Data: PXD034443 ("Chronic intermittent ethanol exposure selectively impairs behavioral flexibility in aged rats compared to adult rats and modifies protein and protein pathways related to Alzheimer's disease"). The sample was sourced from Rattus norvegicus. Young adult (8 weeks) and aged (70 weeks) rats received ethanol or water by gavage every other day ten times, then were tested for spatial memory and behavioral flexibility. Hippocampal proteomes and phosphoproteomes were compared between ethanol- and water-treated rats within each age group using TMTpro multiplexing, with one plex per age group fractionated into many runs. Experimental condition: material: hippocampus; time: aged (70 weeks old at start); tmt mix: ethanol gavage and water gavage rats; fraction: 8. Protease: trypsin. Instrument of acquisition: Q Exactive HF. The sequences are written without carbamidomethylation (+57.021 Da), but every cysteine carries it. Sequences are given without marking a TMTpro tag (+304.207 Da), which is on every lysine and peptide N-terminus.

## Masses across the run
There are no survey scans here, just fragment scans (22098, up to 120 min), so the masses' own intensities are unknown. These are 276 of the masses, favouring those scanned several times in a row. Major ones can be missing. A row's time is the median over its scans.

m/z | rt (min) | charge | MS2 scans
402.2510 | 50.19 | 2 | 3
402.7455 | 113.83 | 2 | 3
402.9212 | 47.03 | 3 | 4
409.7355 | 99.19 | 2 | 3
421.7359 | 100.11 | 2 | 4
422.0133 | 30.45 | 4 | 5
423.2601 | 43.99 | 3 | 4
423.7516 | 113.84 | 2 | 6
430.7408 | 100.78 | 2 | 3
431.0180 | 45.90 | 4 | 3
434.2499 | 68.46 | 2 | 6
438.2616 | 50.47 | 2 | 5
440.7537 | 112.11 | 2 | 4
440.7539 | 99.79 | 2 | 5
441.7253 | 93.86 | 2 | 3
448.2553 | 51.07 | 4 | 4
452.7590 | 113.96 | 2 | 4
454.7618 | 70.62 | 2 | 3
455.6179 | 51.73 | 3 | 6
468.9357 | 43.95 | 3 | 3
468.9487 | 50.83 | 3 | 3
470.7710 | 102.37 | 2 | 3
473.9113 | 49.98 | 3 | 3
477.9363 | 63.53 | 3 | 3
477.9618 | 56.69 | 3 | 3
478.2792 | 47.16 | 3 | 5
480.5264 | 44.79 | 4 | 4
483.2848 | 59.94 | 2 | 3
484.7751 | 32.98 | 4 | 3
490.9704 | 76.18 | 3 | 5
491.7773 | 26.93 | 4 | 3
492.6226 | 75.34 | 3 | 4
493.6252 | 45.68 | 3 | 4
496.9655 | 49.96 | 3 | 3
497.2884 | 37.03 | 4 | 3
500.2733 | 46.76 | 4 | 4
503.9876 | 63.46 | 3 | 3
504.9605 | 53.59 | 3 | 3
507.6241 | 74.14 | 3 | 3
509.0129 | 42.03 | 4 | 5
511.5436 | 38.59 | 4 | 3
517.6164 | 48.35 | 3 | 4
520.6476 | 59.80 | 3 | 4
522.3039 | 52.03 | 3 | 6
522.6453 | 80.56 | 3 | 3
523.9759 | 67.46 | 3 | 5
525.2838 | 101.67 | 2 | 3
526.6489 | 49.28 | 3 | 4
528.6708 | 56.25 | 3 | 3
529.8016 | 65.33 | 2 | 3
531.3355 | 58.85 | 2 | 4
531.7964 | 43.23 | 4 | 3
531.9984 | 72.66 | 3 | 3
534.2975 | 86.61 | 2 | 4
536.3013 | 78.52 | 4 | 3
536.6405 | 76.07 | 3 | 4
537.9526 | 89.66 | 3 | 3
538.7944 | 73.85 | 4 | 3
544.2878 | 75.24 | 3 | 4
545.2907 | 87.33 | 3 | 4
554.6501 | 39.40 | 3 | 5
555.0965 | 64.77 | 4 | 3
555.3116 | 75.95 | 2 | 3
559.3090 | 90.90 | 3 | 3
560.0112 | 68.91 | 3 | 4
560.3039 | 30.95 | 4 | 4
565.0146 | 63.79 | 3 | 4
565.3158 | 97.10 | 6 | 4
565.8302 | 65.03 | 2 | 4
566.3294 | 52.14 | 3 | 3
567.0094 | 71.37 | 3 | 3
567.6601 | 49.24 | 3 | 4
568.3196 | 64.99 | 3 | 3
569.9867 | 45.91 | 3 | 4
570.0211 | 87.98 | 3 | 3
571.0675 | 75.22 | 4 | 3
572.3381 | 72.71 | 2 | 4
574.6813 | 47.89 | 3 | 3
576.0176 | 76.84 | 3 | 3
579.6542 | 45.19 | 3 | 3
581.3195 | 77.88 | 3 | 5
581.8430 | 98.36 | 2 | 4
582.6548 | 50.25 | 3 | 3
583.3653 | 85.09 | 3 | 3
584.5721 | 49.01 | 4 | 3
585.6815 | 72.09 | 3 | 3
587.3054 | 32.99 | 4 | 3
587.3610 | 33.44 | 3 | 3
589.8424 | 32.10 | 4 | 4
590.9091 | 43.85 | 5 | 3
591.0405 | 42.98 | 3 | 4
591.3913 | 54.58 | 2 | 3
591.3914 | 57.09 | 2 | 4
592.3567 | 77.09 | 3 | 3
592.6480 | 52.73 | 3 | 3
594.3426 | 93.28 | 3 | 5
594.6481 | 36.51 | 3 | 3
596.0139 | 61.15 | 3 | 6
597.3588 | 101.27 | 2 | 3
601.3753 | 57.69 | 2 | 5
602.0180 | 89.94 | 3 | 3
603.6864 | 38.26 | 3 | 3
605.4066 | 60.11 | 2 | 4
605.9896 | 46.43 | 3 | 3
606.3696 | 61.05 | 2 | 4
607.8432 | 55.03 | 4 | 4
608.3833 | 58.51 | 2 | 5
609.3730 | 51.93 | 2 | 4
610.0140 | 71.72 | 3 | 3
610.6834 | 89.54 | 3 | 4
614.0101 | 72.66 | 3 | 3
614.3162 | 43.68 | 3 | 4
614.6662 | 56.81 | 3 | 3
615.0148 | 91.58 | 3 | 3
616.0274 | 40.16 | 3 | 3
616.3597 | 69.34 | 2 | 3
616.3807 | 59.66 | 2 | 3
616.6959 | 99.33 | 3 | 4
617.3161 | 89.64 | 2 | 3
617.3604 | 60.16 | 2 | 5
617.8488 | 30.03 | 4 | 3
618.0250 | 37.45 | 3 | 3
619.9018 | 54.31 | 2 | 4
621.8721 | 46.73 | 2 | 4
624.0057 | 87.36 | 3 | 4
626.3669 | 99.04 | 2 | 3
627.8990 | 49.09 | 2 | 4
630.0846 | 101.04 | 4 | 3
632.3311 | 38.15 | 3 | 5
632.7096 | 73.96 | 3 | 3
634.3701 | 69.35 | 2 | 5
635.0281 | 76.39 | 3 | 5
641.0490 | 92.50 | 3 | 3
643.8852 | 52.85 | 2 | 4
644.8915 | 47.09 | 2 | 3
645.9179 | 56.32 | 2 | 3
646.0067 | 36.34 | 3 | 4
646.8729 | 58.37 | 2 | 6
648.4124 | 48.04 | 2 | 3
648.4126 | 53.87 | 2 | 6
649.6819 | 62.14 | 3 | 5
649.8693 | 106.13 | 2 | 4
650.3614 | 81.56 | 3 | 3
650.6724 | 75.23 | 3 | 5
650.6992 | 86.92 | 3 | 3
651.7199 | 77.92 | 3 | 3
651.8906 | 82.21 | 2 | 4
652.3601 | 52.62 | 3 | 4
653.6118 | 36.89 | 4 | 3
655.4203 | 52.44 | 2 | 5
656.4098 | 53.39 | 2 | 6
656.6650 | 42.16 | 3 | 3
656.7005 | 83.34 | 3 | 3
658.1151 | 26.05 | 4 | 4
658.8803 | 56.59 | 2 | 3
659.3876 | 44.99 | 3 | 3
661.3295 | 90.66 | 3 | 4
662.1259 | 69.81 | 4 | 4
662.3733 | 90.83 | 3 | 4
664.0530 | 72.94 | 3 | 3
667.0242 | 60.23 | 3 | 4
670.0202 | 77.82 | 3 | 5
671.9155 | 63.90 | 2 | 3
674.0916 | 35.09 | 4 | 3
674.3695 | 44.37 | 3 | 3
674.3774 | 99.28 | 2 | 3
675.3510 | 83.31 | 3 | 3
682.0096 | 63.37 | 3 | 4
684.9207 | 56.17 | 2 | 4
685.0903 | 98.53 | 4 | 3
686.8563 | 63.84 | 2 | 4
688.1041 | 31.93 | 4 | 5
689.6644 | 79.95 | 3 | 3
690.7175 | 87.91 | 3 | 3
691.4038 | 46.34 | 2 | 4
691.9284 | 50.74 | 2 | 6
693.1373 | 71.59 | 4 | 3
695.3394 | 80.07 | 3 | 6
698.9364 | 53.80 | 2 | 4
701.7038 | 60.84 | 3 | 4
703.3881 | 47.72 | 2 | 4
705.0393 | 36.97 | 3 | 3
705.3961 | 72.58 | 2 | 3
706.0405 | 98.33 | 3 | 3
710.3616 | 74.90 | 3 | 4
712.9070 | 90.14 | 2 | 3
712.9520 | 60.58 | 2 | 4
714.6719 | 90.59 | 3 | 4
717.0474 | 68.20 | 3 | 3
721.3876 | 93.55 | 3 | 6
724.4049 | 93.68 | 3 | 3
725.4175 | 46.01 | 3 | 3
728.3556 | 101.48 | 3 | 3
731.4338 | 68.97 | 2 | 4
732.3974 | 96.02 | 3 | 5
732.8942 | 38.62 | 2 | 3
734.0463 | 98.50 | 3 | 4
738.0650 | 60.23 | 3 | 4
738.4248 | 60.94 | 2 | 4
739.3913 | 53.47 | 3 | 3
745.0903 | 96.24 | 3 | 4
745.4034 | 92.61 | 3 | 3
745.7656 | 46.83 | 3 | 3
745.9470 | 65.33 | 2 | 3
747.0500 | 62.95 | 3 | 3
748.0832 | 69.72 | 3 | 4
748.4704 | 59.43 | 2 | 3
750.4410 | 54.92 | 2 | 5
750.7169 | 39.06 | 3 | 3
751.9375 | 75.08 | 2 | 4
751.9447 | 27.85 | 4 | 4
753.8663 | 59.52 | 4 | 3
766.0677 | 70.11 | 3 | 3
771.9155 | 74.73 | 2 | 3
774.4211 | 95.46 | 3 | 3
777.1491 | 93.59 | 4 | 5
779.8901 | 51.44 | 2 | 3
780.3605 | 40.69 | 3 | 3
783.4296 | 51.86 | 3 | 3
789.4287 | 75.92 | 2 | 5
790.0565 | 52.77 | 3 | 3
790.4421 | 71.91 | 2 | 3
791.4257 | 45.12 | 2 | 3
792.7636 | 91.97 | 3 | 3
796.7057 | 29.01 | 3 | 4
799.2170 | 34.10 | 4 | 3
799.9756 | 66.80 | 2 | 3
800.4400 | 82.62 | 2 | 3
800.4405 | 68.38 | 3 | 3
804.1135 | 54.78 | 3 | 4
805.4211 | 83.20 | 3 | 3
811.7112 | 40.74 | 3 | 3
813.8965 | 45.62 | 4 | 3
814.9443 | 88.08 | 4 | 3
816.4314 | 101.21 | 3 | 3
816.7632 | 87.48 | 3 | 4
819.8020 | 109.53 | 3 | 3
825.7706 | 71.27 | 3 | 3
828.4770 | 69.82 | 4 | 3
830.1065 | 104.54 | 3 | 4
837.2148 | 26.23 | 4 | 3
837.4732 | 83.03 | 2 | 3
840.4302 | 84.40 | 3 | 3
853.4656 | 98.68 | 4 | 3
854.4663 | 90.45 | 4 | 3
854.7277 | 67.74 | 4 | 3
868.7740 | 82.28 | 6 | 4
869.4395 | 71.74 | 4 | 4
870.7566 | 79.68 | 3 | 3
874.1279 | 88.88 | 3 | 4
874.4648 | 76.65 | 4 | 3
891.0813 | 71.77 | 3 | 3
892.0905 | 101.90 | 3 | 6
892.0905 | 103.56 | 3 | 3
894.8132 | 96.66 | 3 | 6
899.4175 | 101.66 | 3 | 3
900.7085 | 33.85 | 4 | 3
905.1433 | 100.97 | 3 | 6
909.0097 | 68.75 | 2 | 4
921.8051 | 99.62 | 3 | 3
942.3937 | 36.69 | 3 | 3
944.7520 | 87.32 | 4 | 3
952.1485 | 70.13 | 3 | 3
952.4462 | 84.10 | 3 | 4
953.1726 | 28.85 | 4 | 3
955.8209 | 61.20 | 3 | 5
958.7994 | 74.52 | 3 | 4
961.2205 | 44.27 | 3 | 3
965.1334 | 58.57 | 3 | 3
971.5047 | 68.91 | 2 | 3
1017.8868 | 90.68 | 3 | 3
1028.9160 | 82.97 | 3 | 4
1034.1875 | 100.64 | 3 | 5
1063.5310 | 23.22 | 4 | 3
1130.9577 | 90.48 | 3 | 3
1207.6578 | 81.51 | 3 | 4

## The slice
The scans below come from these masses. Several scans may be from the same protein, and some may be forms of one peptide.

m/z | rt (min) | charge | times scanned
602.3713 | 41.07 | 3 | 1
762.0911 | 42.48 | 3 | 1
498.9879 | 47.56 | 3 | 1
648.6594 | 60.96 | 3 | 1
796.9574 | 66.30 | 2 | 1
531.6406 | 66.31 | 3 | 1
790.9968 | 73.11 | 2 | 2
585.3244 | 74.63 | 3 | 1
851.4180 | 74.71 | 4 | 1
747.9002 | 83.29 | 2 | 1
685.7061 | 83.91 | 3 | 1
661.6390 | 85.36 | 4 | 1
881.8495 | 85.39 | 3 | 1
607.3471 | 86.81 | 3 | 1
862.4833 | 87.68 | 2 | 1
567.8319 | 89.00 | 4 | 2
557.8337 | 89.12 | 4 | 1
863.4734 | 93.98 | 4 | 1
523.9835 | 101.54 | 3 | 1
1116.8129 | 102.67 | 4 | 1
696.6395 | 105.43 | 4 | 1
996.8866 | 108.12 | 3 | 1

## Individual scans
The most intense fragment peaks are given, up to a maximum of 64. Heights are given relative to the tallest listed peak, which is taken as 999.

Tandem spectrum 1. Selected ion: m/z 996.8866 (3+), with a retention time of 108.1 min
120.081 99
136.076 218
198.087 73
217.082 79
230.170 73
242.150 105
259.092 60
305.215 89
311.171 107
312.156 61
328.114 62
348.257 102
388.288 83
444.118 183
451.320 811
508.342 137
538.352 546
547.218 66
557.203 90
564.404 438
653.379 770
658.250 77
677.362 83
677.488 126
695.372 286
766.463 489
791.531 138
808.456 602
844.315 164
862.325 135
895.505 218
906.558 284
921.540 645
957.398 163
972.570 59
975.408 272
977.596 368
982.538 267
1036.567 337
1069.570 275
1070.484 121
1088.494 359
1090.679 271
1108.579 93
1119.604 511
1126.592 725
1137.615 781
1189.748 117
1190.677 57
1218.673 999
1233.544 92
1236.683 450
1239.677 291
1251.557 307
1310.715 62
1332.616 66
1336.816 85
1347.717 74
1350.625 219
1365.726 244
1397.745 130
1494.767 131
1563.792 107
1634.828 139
Peptide matches:
1. AATM[Oxidation]LLDTVEESAFVLADNLLK: near certain
Peak assignments: 451.320 -> y1; 564.404 -> y2; 677.488 -> y3; 791.531 -> y4; 906.558 -> y5; 977.596 -> y6; 1090.679 -> y7; 1189.748 -> y8; 1336.816 -> y9; 695.372 -> b4; 808.456 -> b5; 921.540 -> b6; 1036.567 -> b7; 1137.615 -> b8; 1236.683 -> b9; 1365.726 -> b10; 1494.767 -> b11; 677.362 -> b4-H2O; 972.570 -> b7-CH4SO; 1119.604 -> b8-H2O; 1218.673 -> b9-H2O; 1347.717 -> b10-H2O; 1563.792 -> b12-H2O; 1634.828 -> b13-H2O; 348.257 -> a1; 217.082 -> internal DT; 259.092 -> internal EE; 120.081 -> immonium F; 305.215 -> tag ion

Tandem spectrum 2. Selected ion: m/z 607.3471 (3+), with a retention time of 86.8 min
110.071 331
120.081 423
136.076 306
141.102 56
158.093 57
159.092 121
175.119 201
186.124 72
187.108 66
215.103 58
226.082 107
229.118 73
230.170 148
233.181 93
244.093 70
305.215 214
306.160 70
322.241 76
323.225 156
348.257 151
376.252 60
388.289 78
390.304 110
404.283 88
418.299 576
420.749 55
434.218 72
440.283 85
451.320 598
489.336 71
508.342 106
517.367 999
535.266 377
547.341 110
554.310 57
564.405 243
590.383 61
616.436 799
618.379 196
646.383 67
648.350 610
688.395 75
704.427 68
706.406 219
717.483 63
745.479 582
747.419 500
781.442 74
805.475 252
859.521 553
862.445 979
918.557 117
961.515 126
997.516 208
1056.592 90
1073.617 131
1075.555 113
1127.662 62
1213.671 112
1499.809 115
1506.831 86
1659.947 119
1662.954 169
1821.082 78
Peptide matches:
1. LVVENVDVLTQMR: near certain
Peak assignments: 175.119 -> y1; 306.160 -> y2; 434.218 -> y3; 535.266 -> y4; 648.350 -> y5; 747.419 -> y6; 862.445 -> y7; 961.515 -> y8; 1075.555 -> y9; 418.299 -> b1; 517.367 -> b2; 616.436 -> b3; 745.479 -> b4; 859.521 -> b5; 1073.617 -> b7; 158.093 -> y1-NH3; 1056.592 -> b7-NH3; 390.304 -> a1; 717.483 -> a4; 187.108 -> internal VD-CO; 215.103 -> internal VD; 226.082 -> internal EN-H2O; 229.118 -> internal VE; 244.093 -> internal EN; 305.215 -> tag ion

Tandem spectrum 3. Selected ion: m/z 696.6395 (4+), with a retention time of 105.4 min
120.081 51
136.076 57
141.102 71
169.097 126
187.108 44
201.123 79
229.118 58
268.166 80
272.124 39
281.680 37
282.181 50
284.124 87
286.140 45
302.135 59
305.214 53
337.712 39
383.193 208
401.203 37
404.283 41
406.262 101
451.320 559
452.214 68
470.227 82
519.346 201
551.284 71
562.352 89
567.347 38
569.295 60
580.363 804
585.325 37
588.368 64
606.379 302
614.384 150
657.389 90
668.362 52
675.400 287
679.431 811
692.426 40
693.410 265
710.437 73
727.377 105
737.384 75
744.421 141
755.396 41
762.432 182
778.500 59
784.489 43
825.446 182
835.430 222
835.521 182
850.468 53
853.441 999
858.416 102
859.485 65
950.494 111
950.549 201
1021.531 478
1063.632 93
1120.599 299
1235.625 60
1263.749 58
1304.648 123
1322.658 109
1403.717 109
Peptide matches:
1. TLSSCPAVDSVVSLLDGVVEK: near certain
Peak assignments: 451.320 -> y1; 580.363 -> y2; 679.431 -> y3; 778.500 -> y4; 835.521 -> y5; 950.549 -> y6; 1063.632 -> y7; 1263.749 -> y9; 406.262 -> b1; 519.346 -> b2; 606.379 -> b3; 693.410 -> b4; 853.441 -> b5; 950.494 -> b6; 1021.531 -> b7; 1120.599 -> b8; 1235.625 -> b9; 1322.658 -> b10; 562.352 -> y2-H2O; 281.680 -> y2-H2O²⁺; 588.368 -> b3-H2O; 675.400 -> b4-H2O; 835.430 -> b5-H2O; 1304.648 -> b10-H2O; 1403.717 -> b11-H2O; 825.446 -> a5; 141.102 -> internal PA-CO; 169.097 -> internal PA; 187.108 -> internal SV; 201.123 -> internal LS; 229.118 -> internal LD; 268.166 -> internal PAV; 272.124 -> internal DGV; 284.124 -> internal VDS-H2O; 286.140 -> internal AVD; 302.135 -> internal VDS; 383.193 -> internal PAVD; 401.203 -> internal VDSV; 470.227 -> internal PAVDS; 569.295 -> internal PAVDSV; 305.214 -> tag ion

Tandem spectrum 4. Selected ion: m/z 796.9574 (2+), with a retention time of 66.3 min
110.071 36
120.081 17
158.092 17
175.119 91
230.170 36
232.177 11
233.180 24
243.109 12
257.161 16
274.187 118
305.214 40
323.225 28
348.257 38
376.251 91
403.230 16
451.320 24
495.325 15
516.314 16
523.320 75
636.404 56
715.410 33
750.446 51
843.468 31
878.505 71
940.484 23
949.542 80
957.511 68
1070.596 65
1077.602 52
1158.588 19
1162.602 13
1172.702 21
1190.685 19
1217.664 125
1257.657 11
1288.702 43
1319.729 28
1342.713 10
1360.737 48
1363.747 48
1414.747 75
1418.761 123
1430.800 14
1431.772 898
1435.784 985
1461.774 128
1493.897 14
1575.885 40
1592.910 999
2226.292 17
Peptide matches:
1. AFLNQAQIEVR: near certain
Peak assignments: 175.119 -> y1; 274.187 -> y2; 403.230 -> y3; 516.314 -> y4; 715.410 -> y6; 843.468 -> y7; 957.511 -> y8; 1070.596 -> y9; 1217.664 -> y10; 376.251 -> b1; 523.320 -> b2; 636.404 -> b3; 750.446 -> b4; 878.505 -> b5; 949.542 -> b6; 1077.602 -> b7; 1190.685 -> b8; 1319.729 -> b9; 158.092 -> y1-NH3; 257.161 -> y2-NH3; 940.484 -> y8-NH3; 348.257 -> a1; 495.325 -> a2; 1592.910 -> prec; 120.081 -> immonium F; 305.214 -> tag ion

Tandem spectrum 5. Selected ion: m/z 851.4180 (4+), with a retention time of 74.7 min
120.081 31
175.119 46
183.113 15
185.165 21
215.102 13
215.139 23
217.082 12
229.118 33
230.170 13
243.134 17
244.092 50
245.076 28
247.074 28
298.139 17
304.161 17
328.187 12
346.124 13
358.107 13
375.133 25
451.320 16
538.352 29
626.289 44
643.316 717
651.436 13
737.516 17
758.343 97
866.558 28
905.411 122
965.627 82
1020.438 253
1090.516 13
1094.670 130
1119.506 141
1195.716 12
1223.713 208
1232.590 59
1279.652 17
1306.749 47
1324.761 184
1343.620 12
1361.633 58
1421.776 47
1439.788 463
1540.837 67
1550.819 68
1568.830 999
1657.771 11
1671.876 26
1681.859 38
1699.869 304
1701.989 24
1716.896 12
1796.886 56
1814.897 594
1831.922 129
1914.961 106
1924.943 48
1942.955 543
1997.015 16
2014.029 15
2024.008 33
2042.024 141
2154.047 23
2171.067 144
Peptide matches:
1. KEVEETDEMDQVELVDFDPNQER: near certain
Peak assignments: 175.119 -> y1; 304.161 -> y2; 643.316 -> y5; 758.343 -> y6; 905.411 -> y7; 1020.438 -> y8; 1119.506 -> y9; 1232.590 -> y10; 1361.633 -> y11; 737.516 -> b1; 866.558 -> b2; 965.627 -> b3; 1094.670 -> b4; 1223.713 -> b5; 1324.761 -> b6; 1439.788 -> b7; 1568.830 -> b8; 1699.869 -> b9; 1814.897 -> b10; 1942.955 -> b11; 2042.024 -> b12; 2171.067 -> b13; 626.289 -> y5-NH3; 1343.620 -> y11-H2O; 1306.749 -> b6-H2O; 1421.776 -> b7-H2O; 1550.819 -> b8-H2O; 1681.859 -> b9-H2O; 1796.886 -> b10-H2O; 1924.943 -> b11-H2O; 2024.008 -> b12-H2O; 2154.047 -> b13-NH3; 1195.716 -> a5; 1540.837 -> a8; 1671.876 -> a9; 1914.961 -> a11; 2014.029 -> a12; 215.102 -> internal VD; 215.139 -> internal EL-CO; 217.082 -> internal TD; 229.118 -> internal EV; 243.134 -> internal EL; 244.092 -> internal DQ; 245.076 -> internal DE; 247.074 -> internal MD; 328.187 -> internal LVD; 346.124 -> internal ETD; 375.133 -> internal MDQ; 120.081 -> immonium F

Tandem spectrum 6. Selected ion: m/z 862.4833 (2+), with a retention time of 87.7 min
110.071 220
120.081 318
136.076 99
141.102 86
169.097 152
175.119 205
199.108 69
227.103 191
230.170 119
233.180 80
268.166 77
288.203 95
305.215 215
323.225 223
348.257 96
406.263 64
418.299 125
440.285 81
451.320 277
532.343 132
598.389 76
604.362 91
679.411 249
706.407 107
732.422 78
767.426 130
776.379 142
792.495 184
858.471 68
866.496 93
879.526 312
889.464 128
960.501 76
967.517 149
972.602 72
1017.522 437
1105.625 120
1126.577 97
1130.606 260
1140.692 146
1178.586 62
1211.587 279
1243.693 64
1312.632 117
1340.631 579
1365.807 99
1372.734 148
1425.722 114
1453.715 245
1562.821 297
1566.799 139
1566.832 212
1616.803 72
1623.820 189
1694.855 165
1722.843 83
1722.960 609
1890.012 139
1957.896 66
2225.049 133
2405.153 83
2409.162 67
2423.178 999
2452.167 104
Peptide matches:
1. TFVDVMEFK: likely
Peak assignments: 451.320 -> y1; 598.389 -> y2; 858.471 -> y4; 406.263 -> b1; 767.426 -> b4; 866.496 -> b5; 1126.577 -> b7; 120.081 -> immonium F; 305.215 -> tag ion

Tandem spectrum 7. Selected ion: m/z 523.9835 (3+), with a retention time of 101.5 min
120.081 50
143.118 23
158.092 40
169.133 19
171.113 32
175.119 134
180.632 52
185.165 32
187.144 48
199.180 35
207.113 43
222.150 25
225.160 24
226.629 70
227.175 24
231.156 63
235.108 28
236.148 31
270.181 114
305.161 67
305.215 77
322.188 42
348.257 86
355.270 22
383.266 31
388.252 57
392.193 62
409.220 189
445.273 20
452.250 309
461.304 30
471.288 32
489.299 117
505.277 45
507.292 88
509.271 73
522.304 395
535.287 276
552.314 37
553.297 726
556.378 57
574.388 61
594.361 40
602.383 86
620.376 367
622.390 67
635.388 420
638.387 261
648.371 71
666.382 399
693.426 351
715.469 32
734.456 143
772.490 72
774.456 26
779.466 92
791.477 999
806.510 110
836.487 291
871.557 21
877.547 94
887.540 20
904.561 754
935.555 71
Peptide matches:
1. M[Oxidation]TIIGVILSFR: near certain
Peak assignments: 175.119 -> y1; 322.188 -> y2; 409.220 -> y3; 522.304 -> y4; 635.388 -> y5; 734.456 -> y6; 791.477 -> y7; 904.561 -> y8; 452.250 -> b1; 553.297 -> b2; 666.382 -> b3; 779.466 -> b4; 836.487 -> b5; 935.555 -> b6; 158.092 -> y1-NH3; 305.161 -> y2-NH3; 392.193 -> y3-NH3; 505.277 -> y4-NH3; 774.456 -> y7-NH3; 887.540 -> y8-NH3; 489.299 -> b2-CH4SO; 535.287 -> b2-H2O; 602.383 -> b3-CH4SO; 648.371 -> b3-H2O; 715.469 -> b4-CH4SO; 772.490 -> b5-CH4SO; 871.557 -> b6-CH4SO; 638.387 -> a3; 143.118 -> internal IG-CO; 171.113 -> internal IG; 199.180 -> internal II-CO; 207.113 -> internal SF-CO; 227.175 -> internal II; 235.108 -> internal SF; 270.181 -> internal IGV; 383.266 -> internal IIGV; 120.081 -> immonium F; 305.215 -> tag ion

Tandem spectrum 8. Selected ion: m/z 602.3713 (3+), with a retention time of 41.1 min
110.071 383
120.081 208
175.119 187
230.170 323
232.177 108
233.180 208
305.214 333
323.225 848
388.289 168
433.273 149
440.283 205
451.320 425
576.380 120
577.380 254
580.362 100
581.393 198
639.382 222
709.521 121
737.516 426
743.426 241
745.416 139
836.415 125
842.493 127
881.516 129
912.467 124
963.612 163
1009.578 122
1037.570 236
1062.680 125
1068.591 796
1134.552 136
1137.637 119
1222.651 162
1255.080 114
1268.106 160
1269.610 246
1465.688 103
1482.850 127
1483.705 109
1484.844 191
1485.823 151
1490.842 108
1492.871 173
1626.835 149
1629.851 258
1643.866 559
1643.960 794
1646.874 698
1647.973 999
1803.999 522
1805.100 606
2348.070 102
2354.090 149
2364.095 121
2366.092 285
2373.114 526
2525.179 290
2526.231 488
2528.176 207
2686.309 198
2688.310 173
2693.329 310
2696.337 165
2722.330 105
Peptide matches:
1. KPEVYEK: very likely
Peak assignments: 451.320 -> y1; 580.362 -> y2; 743.426 -> y3; 842.493 -> y4; 1068.591 -> y6; 737.516 -> b1; 963.612 -> b3; 1062.680 -> b4; 709.521 -> a1; 1805.100 -> prec; 305.214 -> tag ion

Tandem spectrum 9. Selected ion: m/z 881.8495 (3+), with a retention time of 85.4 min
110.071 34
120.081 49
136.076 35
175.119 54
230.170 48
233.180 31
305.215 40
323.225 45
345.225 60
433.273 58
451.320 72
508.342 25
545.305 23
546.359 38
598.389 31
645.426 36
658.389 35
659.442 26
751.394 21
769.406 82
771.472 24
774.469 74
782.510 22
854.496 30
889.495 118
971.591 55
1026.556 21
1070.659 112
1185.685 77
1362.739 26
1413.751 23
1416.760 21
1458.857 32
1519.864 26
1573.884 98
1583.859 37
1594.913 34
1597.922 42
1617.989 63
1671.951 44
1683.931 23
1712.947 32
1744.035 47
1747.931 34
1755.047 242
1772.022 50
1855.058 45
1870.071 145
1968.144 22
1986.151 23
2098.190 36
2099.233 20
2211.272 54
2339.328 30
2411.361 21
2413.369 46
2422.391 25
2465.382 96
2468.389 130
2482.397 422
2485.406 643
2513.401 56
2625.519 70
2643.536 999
Peptide matches:
1. QLLDDHKDVVTLLAEGLR: near certain
Peak assignments: 175.119 -> y1; 345.225 -> y3; 545.305 -> y5; 658.389 -> y6; 771.472 -> y7; 971.591 -> y9; 1070.659 -> y10; 1185.685 -> y11; 1617.989 -> y12; 1755.047 -> y13; 1870.071 -> y14; 2098.190 -> y16; 2211.272 -> y17; 433.273 -> b1; 546.359 -> b2; 659.442 -> b3; 774.469 -> b4; 889.495 -> b5; 1026.556 -> b6; 1458.857 -> b7; 1573.884 -> b8; 1772.022 -> b10; 1986.151 -> b12; 2099.233 -> b13; 1855.058 -> b11-H2O; 1968.144 -> b12-H2O; 2339.328 -> b16-NH3; 1744.035 -> a10; 2643.536 -> prec; 110.071 -> immonium H; 305.215 -> tag ion

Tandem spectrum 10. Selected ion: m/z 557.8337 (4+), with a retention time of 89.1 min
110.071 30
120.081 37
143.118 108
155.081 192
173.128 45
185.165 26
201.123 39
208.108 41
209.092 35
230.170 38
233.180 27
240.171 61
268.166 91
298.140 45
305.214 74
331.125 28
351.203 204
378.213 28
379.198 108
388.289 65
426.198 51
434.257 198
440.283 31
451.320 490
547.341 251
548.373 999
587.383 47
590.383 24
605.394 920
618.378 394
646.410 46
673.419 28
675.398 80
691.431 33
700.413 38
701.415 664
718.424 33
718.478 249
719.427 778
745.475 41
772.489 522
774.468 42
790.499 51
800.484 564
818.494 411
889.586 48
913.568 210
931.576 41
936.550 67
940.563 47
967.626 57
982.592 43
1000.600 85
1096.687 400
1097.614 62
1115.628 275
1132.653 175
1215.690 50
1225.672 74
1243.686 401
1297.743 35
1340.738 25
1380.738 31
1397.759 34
Peptide matches:
1. ELATVLS[Dehydrated]DQPGLLGPK: likely
2. ELATVLSD[Dehydrated]QPGLLGPK: long shot
Same sequence; the site is what is uncertain.
Peak assignments (first sequence): 451.320 -> y1; 548.373 -> y2; 605.394 -> y3; 718.478 -> y4; 1297.743 -> y10; 434.257 -> b1; 547.341 -> b2; 618.378 -> b3; 719.427 -> b4; 818.494 -> b5; 931.576 -> b6; 1000.600 -> b7; 1115.628 -> b8; 1243.686 -> b9; 1340.738 -> b10; 1397.759 -> b11; 587.383 -> y3-H2O; 701.415 -> b4-H2O; 800.484 -> b5-H2O; 913.568 -> b6-H2O; 982.592 -> b7-H2O; 1097.614 -> b8-H2O; 1225.672 -> b9-H2O; 1380.738 -> b11-NH3; 590.383 -> a3; 691.431 -> a4; 790.499 -> a5; 1215.690 -> a9; 155.081 -> internal PG; 173.128 -> internal TV-CO; 201.123 -> internal TV; 268.166 -> internal PGL; 298.140 -> internal LS[Dehydrated]D; 426.198 -> internal LS[Dehydrated]DQ; 305.214 -> tag ion

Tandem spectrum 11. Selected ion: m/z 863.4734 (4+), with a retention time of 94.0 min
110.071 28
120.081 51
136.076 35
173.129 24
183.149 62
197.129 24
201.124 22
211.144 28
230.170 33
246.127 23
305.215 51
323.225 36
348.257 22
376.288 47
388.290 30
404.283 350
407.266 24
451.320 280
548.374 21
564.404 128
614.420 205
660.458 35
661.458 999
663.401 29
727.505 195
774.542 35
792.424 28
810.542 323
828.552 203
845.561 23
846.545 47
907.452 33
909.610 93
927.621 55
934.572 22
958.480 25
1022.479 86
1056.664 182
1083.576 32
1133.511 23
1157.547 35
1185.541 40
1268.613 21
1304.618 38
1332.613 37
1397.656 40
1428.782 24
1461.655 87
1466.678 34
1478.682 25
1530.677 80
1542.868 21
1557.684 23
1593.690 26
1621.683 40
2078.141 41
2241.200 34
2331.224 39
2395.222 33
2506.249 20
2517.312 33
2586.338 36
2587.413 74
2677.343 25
Peptide matches:
1. VPLLTVEPM[Oxidation]DKDDYFECIPLK: near certain
Peak assignments: 451.320 -> y1; 564.404 -> y2; 661.458 -> y3; 774.542 -> y4; 934.572 -> y5; 2395.222 -> y14; 404.283 -> b1; 614.420 -> b3; 727.505 -> b4; 828.552 -> b5; 927.621 -> b6; 1056.664 -> b7; 2078.141 -> b13; 2241.200 -> b14; 2517.312 -> b16; 2677.343 -> b17; 2331.224 -> y14-CH4SO; 2506.249 -> y15-H2O; 810.542 -> b5-H2O; 909.610 -> b6-H2O; 376.288 -> a1; 173.129 -> internal TV-CO; 183.149 -> internal PL-CO; 201.124 -> internal TV; 211.144 -> internal PL; 792.424 -> internal PM[Oxidation]DK; 907.452 -> internal PM[Oxidation]DKD; 1022.479 -> internal PM[Oxidation]DKDD; 120.081 -> immonium F; 136.076 -> immonium Y; 305.215 -> tag ion

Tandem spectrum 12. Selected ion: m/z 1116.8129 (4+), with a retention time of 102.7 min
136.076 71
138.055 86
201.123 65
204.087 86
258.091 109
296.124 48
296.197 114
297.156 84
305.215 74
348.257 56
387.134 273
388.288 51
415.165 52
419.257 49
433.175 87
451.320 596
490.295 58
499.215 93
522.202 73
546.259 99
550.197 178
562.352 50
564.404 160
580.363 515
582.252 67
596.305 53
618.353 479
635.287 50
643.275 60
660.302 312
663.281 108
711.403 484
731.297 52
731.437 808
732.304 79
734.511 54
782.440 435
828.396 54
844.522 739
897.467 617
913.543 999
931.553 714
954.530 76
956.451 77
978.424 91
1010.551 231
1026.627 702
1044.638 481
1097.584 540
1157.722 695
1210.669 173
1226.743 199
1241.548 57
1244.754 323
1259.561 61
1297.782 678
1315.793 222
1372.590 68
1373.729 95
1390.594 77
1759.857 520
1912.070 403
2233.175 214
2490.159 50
Peptide matches:
1. NAQLLSLISAPSTM[Oxidation]LNPAQSDTMPCEYLSLDAMEK: toss-up
2. NAQLLSLISAPSTMLNPAQSDTM[Oxidation]PCEYLSLDAMEK: toss-up
Same sequence; the site is what is uncertain.
Peak assignments (first sequence): 451.320 -> y1; 580.363 -> y2; 711.403 -> y3; 782.440 -> y4; 897.467 -> y5; 1010.551 -> y6; 1097.584 -> y7; 1210.669 -> y8; 1373.729 -> y9; 1759.857 -> y12; 2490.159 -> y19; 419.257 -> b1; 490.295 -> b2; 618.353 -> b3; 731.437 -> b4; 844.522 -> b5; 931.553 -> b6; 1044.638 -> b7; 1157.722 -> b8; 1244.754 -> b9; 1315.793 -> b10; 562.352 -> y2-H2O; 913.543 -> b6-H2O; 1026.627 -> b7-H2O; 1226.743 -> b9-H2O; 1297.782 -> b10-H2O; 201.123 -> internal LS; 258.091 -> internal PC; 297.156 -> internal PAQ; 387.134 -> internal PCE; 433.175 -> internal PSTM[Oxidation]; 499.215 -> internal PAQSD; 546.259 -> internal PSTM[Oxidation]L; 550.197 -> internal PCEY; 660.302 -> internal PSTM[Oxidation]LN; 663.281 -> internal PCEYL; 136.076 -> immonium Y; 305.215 -> tag ion

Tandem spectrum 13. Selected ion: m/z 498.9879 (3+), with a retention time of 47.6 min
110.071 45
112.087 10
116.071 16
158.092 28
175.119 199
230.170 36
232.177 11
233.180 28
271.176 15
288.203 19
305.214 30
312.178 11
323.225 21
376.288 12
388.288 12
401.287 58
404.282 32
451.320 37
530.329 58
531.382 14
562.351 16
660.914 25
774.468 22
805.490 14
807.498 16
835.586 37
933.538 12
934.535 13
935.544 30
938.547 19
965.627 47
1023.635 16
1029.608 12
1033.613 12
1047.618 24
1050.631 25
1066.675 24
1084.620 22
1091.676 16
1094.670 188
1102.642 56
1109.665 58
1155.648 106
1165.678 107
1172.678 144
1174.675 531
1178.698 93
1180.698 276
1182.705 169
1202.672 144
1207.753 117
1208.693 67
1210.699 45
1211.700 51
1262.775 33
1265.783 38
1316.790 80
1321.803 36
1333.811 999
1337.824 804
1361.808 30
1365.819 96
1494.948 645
Peptide matches:
1. VKEELLR: very likely
Peak assignments: 175.119 -> y1; 288.203 -> y2; 401.287 -> y3; 530.329 -> y4; 1091.676 -> y6; 404.282 -> b1; 965.627 -> b3; 1094.670 -> b4; 1207.753 -> b5; 158.092 -> y1-NH3; 271.176 -> y2-NH3; 376.288 -> a1; 1066.675 -> a4; 1494.948 -> prec; 112.087 -> immonium R-NH3; 305.214 -> tag ion

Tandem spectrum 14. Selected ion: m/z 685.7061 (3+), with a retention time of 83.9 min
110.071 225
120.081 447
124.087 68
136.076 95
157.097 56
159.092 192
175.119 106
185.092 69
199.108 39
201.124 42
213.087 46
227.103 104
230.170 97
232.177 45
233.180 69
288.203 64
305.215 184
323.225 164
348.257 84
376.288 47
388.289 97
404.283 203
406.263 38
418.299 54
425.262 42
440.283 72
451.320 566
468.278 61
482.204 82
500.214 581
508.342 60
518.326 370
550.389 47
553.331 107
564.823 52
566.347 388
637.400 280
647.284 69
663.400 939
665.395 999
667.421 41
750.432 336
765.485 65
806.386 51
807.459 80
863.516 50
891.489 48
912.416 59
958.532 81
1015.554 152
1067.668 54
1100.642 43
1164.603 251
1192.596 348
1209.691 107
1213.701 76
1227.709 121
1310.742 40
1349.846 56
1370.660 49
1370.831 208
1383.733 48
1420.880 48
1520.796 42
Peptide matches:
1. VNFPEN[Ammonia-loss]GFLSPDK: likely
Peak assignments: 451.320 -> y1; 566.347 -> y2; 663.400 -> y3; 750.432 -> y4; 863.516 -> y5; 404.283 -> b1; 518.326 -> b2; 665.395 -> b3; 891.489 -> b5; 1192.596 -> b8; 376.288 -> a1; 637.400 -> a3; 1164.603 -> a8; 157.097 -> internal SP-CO; 185.092 -> internal SP; 199.108 -> internal PE-CO; 201.124 -> internal LS; 213.087 -> internal PD; 227.103 -> internal PE; 120.081 -> immonium F; 305.215 -> tag ion

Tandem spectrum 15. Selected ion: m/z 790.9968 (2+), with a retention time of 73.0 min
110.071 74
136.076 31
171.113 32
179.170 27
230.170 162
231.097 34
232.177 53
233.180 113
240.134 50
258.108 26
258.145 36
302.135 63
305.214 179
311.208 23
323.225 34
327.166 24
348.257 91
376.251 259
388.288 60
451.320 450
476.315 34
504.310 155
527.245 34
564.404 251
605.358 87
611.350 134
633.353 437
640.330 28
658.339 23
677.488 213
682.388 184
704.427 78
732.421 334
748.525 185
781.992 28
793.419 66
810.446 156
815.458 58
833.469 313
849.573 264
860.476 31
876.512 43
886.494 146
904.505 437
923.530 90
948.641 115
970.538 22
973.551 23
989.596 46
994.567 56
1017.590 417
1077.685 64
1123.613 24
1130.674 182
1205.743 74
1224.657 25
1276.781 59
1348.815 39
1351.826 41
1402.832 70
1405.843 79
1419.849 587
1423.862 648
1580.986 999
Peptide matches:
1. AQEVTALLK: near certain
Peak assignments: 451.320 -> y1; 564.404 -> y2; 677.488 -> y3; 748.525 -> y4; 849.573 -> y5; 948.641 -> y6; 1077.685 -> y7; 1205.743 -> y8; 376.251 -> b1; 504.310 -> b2; 633.353 -> b3; 732.421 -> b4; 833.469 -> b5; 904.505 -> b6; 1017.590 -> b7; 1130.674 -> b8; 815.458 -> b5-H2O; 886.494 -> b6-H2O; 348.257 -> a1; 476.315 -> a2; 605.358 -> a3; 704.427 -> a4; 876.512 -> a6; 989.596 -> a7; 781.992 -> prec-H2O²⁺; 1580.986 -> prec; 258.108 -> internal QE; 305.214 -> tag ion

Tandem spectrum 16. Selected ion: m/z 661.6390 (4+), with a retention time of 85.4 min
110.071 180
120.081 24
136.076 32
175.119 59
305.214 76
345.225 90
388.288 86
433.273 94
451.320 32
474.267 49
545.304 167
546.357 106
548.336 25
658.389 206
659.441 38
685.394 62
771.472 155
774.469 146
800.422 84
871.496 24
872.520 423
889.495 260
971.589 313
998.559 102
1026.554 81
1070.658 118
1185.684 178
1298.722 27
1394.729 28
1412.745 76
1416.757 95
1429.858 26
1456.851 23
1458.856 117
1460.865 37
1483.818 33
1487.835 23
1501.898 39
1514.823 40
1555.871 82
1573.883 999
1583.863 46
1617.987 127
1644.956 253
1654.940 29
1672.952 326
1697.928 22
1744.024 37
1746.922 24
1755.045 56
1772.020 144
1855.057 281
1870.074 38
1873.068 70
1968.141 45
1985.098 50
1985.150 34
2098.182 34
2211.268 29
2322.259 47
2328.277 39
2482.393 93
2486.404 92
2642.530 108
Same neutral mass as scan 9, in a different charge state and at about the same time. The peaks in common include scan 9's y9, y10, y11, y12, y13, y14, y16 and y17.
Peptide matches:
1. QLLDDHKDVVTLLAEGLR: near certain
Peak assignments: 175.119 -> y1; 345.225 -> y3; 474.267 -> y4; 545.304 -> y5; 658.389 -> y6; 771.472 -> y7; 872.520 -> y8; 971.589 -> y9; 1070.658 -> y10; 1185.684 -> y11; 1617.987 -> y12; 1755.045 -> y13; 1870.074 -> y14; 1985.098 -> y15; 2098.182 -> y16; 2211.268 -> y17; 433.273 -> b1; 546.357 -> b2; 659.441 -> b3; 774.469 -> b4; 889.495 -> b5; 1026.554 -> b6; 1458.856 -> b7; 1573.883 -> b8; 1672.952 -> b9; 1772.020 -> b10; 1873.068 -> b11; 1555.871 -> b8-H2O; 1654.940 -> b9-H2O; 1855.057 -> b11-H2O; 1968.141 -> b12-H2O; 998.559 -> a6; 1644.956 -> a9; 1744.024 -> a10; 548.336 -> internal KD; 685.394 -> internal DHK; 800.422 -> internal DDHK; 110.071 -> immonium H; 305.214 -> tag ion

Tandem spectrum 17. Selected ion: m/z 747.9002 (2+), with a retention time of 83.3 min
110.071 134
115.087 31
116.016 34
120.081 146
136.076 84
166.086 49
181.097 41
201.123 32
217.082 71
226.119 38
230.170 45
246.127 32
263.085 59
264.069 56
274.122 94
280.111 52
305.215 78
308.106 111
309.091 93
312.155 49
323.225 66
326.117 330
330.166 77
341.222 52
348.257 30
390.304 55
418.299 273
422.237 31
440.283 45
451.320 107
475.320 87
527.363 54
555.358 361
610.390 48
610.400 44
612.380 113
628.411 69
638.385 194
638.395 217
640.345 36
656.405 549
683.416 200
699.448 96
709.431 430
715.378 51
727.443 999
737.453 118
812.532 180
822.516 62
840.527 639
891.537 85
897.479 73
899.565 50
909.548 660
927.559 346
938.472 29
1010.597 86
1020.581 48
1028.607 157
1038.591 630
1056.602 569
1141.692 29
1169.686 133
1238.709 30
Peptide matches:
1. LHTALSELCF: near certain
Peak assignments: 166.086 -> y1; 326.117 -> y2; 418.299 -> b1; 555.358 -> b2; 656.405 -> b3; 727.443 -> b4; 840.527 -> b5; 927.559 -> b6; 1056.602 -> b7; 1169.686 -> b8; 308.106 -> y2-H2O; 638.395 -> b3-H2O; 709.431 -> b4-H2O; 822.516 -> b5-H2O; 909.548 -> b6-H2O; 1038.591 -> b7-H2O; 390.304 -> a1; 527.363 -> a2; 628.411 -> a3; 699.448 -> a4; 812.532 -> a5; 899.565 -> a6; 1028.607 -> a7; 1141.692 -> a8; 201.123 -> internal LS; 217.082 -> internal SE; 246.127 -> internal LC-CO; 274.122 -> internal LC; 312.155 -> internal LSE-H2O; 330.166 -> internal LSE; 110.071 -> immonium H; 120.081 -> immonium F; 305.215 -> tag ion

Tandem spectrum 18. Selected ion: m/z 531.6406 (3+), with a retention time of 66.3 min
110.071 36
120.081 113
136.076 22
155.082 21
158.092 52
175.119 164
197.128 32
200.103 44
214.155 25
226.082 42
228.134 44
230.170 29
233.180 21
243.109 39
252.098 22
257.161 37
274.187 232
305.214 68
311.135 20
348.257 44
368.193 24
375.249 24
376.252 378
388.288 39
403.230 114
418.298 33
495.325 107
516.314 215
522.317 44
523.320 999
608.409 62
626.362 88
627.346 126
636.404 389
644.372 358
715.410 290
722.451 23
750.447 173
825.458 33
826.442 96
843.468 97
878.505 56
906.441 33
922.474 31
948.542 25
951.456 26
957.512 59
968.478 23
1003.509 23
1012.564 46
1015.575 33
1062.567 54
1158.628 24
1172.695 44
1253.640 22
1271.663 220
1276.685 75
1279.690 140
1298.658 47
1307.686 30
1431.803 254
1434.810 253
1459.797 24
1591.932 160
Same neutral mass as scan 4, at another charge and at about the same time. Recurring here: that scan's b5, y1, y2, y3, y4, y6, y7 and y8.
Peptide matches:
1. AFLNQAQIEVR: near certain
Peak assignments: 175.119 -> y1; 274.187 -> y2; 403.230 -> y3; 516.314 -> y4; 644.372 -> y5; 715.410 -> y6; 843.468 -> y7; 957.512 -> y8; 376.252 -> b1; 523.320 -> b2; 636.404 -> b3; 750.447 -> b4; 878.505 -> b5; 158.092 -> y1-NH3; 257.161 -> y2-NH3; 626.362 -> y5-H2O; 627.346 -> y5-NH3; 825.458 -> y7-H2O; 826.442 -> y7-NH3; 348.257 -> a1; 495.325 -> a2; 608.409 -> a3; 722.451 -> a4; 200.103 -> internal QA; 228.134 -> internal LN; 243.109 -> internal NQ; 120.081 -> immonium F; 305.214 -> tag ion

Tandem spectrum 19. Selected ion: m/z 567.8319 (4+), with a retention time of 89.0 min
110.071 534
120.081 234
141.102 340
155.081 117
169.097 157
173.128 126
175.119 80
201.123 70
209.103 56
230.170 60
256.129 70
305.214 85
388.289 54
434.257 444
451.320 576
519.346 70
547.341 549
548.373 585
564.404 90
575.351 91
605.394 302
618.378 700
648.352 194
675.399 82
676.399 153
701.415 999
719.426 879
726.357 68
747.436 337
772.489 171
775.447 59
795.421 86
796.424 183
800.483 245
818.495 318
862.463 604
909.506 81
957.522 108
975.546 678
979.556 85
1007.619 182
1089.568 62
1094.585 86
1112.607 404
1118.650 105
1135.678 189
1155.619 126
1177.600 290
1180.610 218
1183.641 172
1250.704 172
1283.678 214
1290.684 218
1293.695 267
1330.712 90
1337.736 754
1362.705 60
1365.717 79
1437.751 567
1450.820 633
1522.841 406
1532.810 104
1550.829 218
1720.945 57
Peptide matches:
1. ELATVLSDQPGLLGPK, carrying a sodium ion in place of a proton (+21.982 Da) at an undetermined site: very likely
Peak assignments: 451.320 -> y1; 548.373 -> y2; 605.394 -> y3; 1250.704 -> y9; 1337.736 -> y10; 1450.820 -> y11; 775.447 -> y12²⁺; 434.257 -> b1; 547.341 -> b2; 618.378 -> b3; 719.426 -> b4; 818.495 -> b5; 1155.619 -> b8; 1283.678 -> b9; 1437.751 -> b11; 1550.829 -> b12; 1720.945 -> b14; 701.415 -> b4-H2O; 800.483 -> b5-H2O; 519.346 -> a2; 1522.841 -> a12; 155.081 -> internal PG; 173.128 -> internal TV-CO; 201.123 -> internal TV; 305.214 -> tag ion

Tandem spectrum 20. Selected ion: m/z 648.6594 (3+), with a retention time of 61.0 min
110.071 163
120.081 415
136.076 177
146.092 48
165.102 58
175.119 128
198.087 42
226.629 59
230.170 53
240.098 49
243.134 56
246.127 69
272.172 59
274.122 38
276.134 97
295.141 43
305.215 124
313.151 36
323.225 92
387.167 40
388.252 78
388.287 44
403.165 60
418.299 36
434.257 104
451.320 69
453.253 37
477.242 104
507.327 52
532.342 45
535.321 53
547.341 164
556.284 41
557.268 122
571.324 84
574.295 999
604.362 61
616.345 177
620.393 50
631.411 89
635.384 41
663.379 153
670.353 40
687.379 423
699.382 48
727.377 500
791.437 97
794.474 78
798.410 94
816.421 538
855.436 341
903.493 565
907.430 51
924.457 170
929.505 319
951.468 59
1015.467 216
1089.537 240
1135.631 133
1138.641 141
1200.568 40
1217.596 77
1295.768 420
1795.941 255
Peptide matches:
1. M[Oxidation]FQQCLELPSQSR: near certain
Peak assignments: 175.119 -> y1; 477.242 -> y4; 574.295 -> y5; 687.379 -> y6; 816.421 -> y7; 929.505 -> y8; 1089.537 -> y9; 1217.596 -> y10; 727.377 -> b3; 855.436 -> b4; 1015.467 -> b5; 556.284 -> y5-H2O; 557.268 -> y5-NH3; 670.353 -> y6-NH3; 798.410 -> y7-H2O; 1200.568 -> y10-NH3; 535.321 -> b2-CH4SO; 663.379 -> b3-CH4SO; 791.437 -> b4-CH4SO; 951.468 -> b5-CH4SO; 571.324 -> a2; 699.382 -> a3; 243.134 -> internal LE; 246.127 -> internal CL-CO; 274.122 -> internal CL; 276.134 -> internal FQ; 295.141 -> internal PSQ-H2O; 313.151 -> internal PSQ; 403.165 -> internal CLE; 120.081 -> immonium F; 305.215 -> tag ion

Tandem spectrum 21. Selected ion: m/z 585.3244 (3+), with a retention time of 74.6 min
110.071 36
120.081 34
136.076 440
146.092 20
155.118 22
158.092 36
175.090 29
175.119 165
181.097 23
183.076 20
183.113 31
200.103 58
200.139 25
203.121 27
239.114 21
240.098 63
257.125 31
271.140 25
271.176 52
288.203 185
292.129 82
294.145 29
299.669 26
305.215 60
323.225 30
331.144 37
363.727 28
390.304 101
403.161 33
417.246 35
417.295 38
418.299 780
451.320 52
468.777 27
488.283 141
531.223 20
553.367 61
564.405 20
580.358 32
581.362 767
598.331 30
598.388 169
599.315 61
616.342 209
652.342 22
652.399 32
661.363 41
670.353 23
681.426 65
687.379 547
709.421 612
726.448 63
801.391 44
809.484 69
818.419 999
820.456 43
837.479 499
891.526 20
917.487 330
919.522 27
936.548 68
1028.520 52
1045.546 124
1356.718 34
Peptide matches:
1. LYQQVMAQAELR: near certain
Peak assignments: 175.119 -> y1; 288.203 -> y2; 417.246 -> y3; 488.283 -> y4; 616.342 -> y5; 687.379 -> y6; 818.419 -> y7; 917.487 -> y8; 1045.546 -> y9; 418.299 -> b1; 581.362 -> b2; 709.421 -> b3; 837.479 -> b4; 936.548 -> b5; 158.092 -> y1-NH3; 271.176 -> y2-NH3; 598.331 -> y5-H2O; 599.315 -> y5-NH3; 299.669 -> y5-H2O²⁺; 670.353 -> y6-NH3; 801.391 -> y7-NH3; 1028.520 -> y9-NH3; 820.456 -> b4-NH3; 919.522 -> b5-NH3; 390.304 -> a1; 553.367 -> a2; 681.426 -> a3; 809.484 -> a4; 200.103 -> internal AQ; 257.125 -> internal QQ; 271.140 -> internal AQA; 292.129 -> internal YQ; 331.144 -> internal MAQ; 136.076 -> immonium Y; 305.215 -> tag ion

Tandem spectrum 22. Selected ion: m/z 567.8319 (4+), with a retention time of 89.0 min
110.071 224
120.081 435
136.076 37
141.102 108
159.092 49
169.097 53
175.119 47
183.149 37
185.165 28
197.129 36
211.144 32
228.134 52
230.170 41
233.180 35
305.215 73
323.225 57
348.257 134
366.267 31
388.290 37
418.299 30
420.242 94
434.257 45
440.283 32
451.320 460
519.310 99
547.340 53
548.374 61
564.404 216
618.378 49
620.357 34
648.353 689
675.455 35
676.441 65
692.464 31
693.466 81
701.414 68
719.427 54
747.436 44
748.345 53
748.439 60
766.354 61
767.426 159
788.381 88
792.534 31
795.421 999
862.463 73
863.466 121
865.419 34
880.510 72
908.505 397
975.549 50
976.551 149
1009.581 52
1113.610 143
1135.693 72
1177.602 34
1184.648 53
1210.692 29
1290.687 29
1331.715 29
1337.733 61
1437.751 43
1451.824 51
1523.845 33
Peptide matches:
1. ELATVLSDQPGLLGPK with a sodium ion in place of a proton (+21.982 Da) (unlocalised): toss-up
Peak assignments: 451.320 -> y1; 548.374 -> y2; 1337.733 -> y10; 434.257 -> b1; 547.340 -> b2; 618.378 -> b3; 719.427 -> b4; 1437.751 -> b11; 701.414 -> b4-H2O; 305.215 -> tag ion

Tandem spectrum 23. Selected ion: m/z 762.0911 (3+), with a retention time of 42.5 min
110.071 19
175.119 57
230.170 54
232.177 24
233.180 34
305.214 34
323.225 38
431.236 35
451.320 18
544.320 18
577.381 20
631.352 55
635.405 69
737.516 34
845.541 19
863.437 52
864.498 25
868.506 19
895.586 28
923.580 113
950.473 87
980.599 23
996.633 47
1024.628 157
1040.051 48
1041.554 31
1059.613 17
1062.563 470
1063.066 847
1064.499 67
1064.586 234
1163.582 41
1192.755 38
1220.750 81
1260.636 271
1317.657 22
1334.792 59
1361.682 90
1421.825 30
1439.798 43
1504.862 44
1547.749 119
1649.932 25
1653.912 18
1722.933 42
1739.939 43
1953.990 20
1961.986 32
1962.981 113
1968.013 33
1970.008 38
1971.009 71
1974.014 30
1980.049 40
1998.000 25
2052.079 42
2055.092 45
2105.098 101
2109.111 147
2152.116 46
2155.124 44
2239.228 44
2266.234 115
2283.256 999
Peptide matches:
1. KGETPVNSTMSIGQAR: near certain
Peak assignments: 175.119 -> y1; 431.236 -> y4; 544.320 -> y5; 631.352 -> y6; 863.437 -> y8; 950.473 -> y9; 1163.582 -> y11; 1260.636 -> y12; 1361.682 -> y13; 1547.749 -> y15; 737.516 -> b1; 923.580 -> b3; 1024.628 -> b4; 1220.750 -> b6; 1334.792 -> b7; 1421.825 -> b8; 1653.912 -> b10; 1504.862 -> b9-H2O; 1722.933 -> b11-H2O; 895.586 -> a3; 996.633 -> a4; 1192.755 -> a6; 305.214 -> tag ion

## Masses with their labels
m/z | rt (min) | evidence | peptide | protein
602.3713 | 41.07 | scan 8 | KPEVYEK | Clmn
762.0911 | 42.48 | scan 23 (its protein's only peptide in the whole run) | KGETPVNSTMSIGQAR | Gng3 (rests on one peptide)
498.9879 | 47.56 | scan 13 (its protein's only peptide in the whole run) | VKEELLR | Ngly1 (rests on one peptide)
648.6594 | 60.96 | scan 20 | M[Oxidation]FQQCLELPSQSR | Nckap1
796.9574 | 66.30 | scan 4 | AFLNQAQIEVR | Dyrk1a
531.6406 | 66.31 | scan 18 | AFLNQAQIEVR | Dyrk1a
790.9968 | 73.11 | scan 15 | AQEVTALLK | Spectrin beta chain (A6HCB4)
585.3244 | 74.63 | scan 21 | LYQQVMAQAELR | Spectrin beta chain (A6HCB4)
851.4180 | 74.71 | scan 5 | KEVEETDEMDQVELVDFDPNQER | Dnaja1
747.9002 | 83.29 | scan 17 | LHTALSELCF | Nckap1
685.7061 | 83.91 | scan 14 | VNFPEN[Ammonia-loss]GFLSPDK (uncertain) | Dnaja1, if the peptide is right
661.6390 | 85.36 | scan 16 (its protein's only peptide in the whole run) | QLLDDHKDVVTLLAEGLR | Bckdk (rests on one peptide)
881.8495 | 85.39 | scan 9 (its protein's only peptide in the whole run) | QLLDDHKDVVTLLAEGLR | Bckdk (rests on one peptide)
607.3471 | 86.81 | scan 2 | LVVENVDVLTQMR | Nckap1
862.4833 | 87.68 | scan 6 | TFVDVMEFK (uncertain) | Nckap1, if the peptide is right
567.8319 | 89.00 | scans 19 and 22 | ELATVLSDQPGLLGPK and a sodium ion in place of a proton (+21.982 Da), position not fixed by the fragments | Nckap1
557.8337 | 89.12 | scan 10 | ELATVLS[Dehydrated]DQPGLLGPK (site uncertain) | Nckap1
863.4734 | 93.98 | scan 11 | VPLLTVEPM[Oxidation]DKDDYFECIPLK | Clmn
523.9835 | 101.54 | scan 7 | M[Oxidation]TIIGVILSFR | Nckap1
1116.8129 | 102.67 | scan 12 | NAQLLSLISAPSTM[Oxidation]LNPAQSDTMPCEYLSLDAMEK (site uncertain) | Nckap1
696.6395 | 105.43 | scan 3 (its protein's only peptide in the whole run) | TLSSCPAVDSVVSLLDGVVEK | Maea (rests on one peptide)
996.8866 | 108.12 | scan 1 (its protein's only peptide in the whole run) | AATM[Oxidation]LLDTVEESAFVLADNLLK | Adgrl3 (rests on one peptide)

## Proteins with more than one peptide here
- Scans 2, 7, 10, 12, 17, 19 and 20: 6 peptides of Nck-associated protein 1 (Nckap1, P55161). These scans cover residues 226-260, 352-367, 552-564, 678-687, 869-881 and 907-917 of its 1128 residues. Scans 6 and 22 may belong here too.
- Scans 8 and 11: 2 peptides of Calmin (Clmn, A0A8I5ZQ75). These scans cover residues 551-571 and 662-668 of its 1079 residues.
- Scans 15 and 21: 2 peptides of Spectrin beta chain (LOC314251, A6HCB4). These scans cover residues 829-840 and 1263-1271 of its 2347 residues.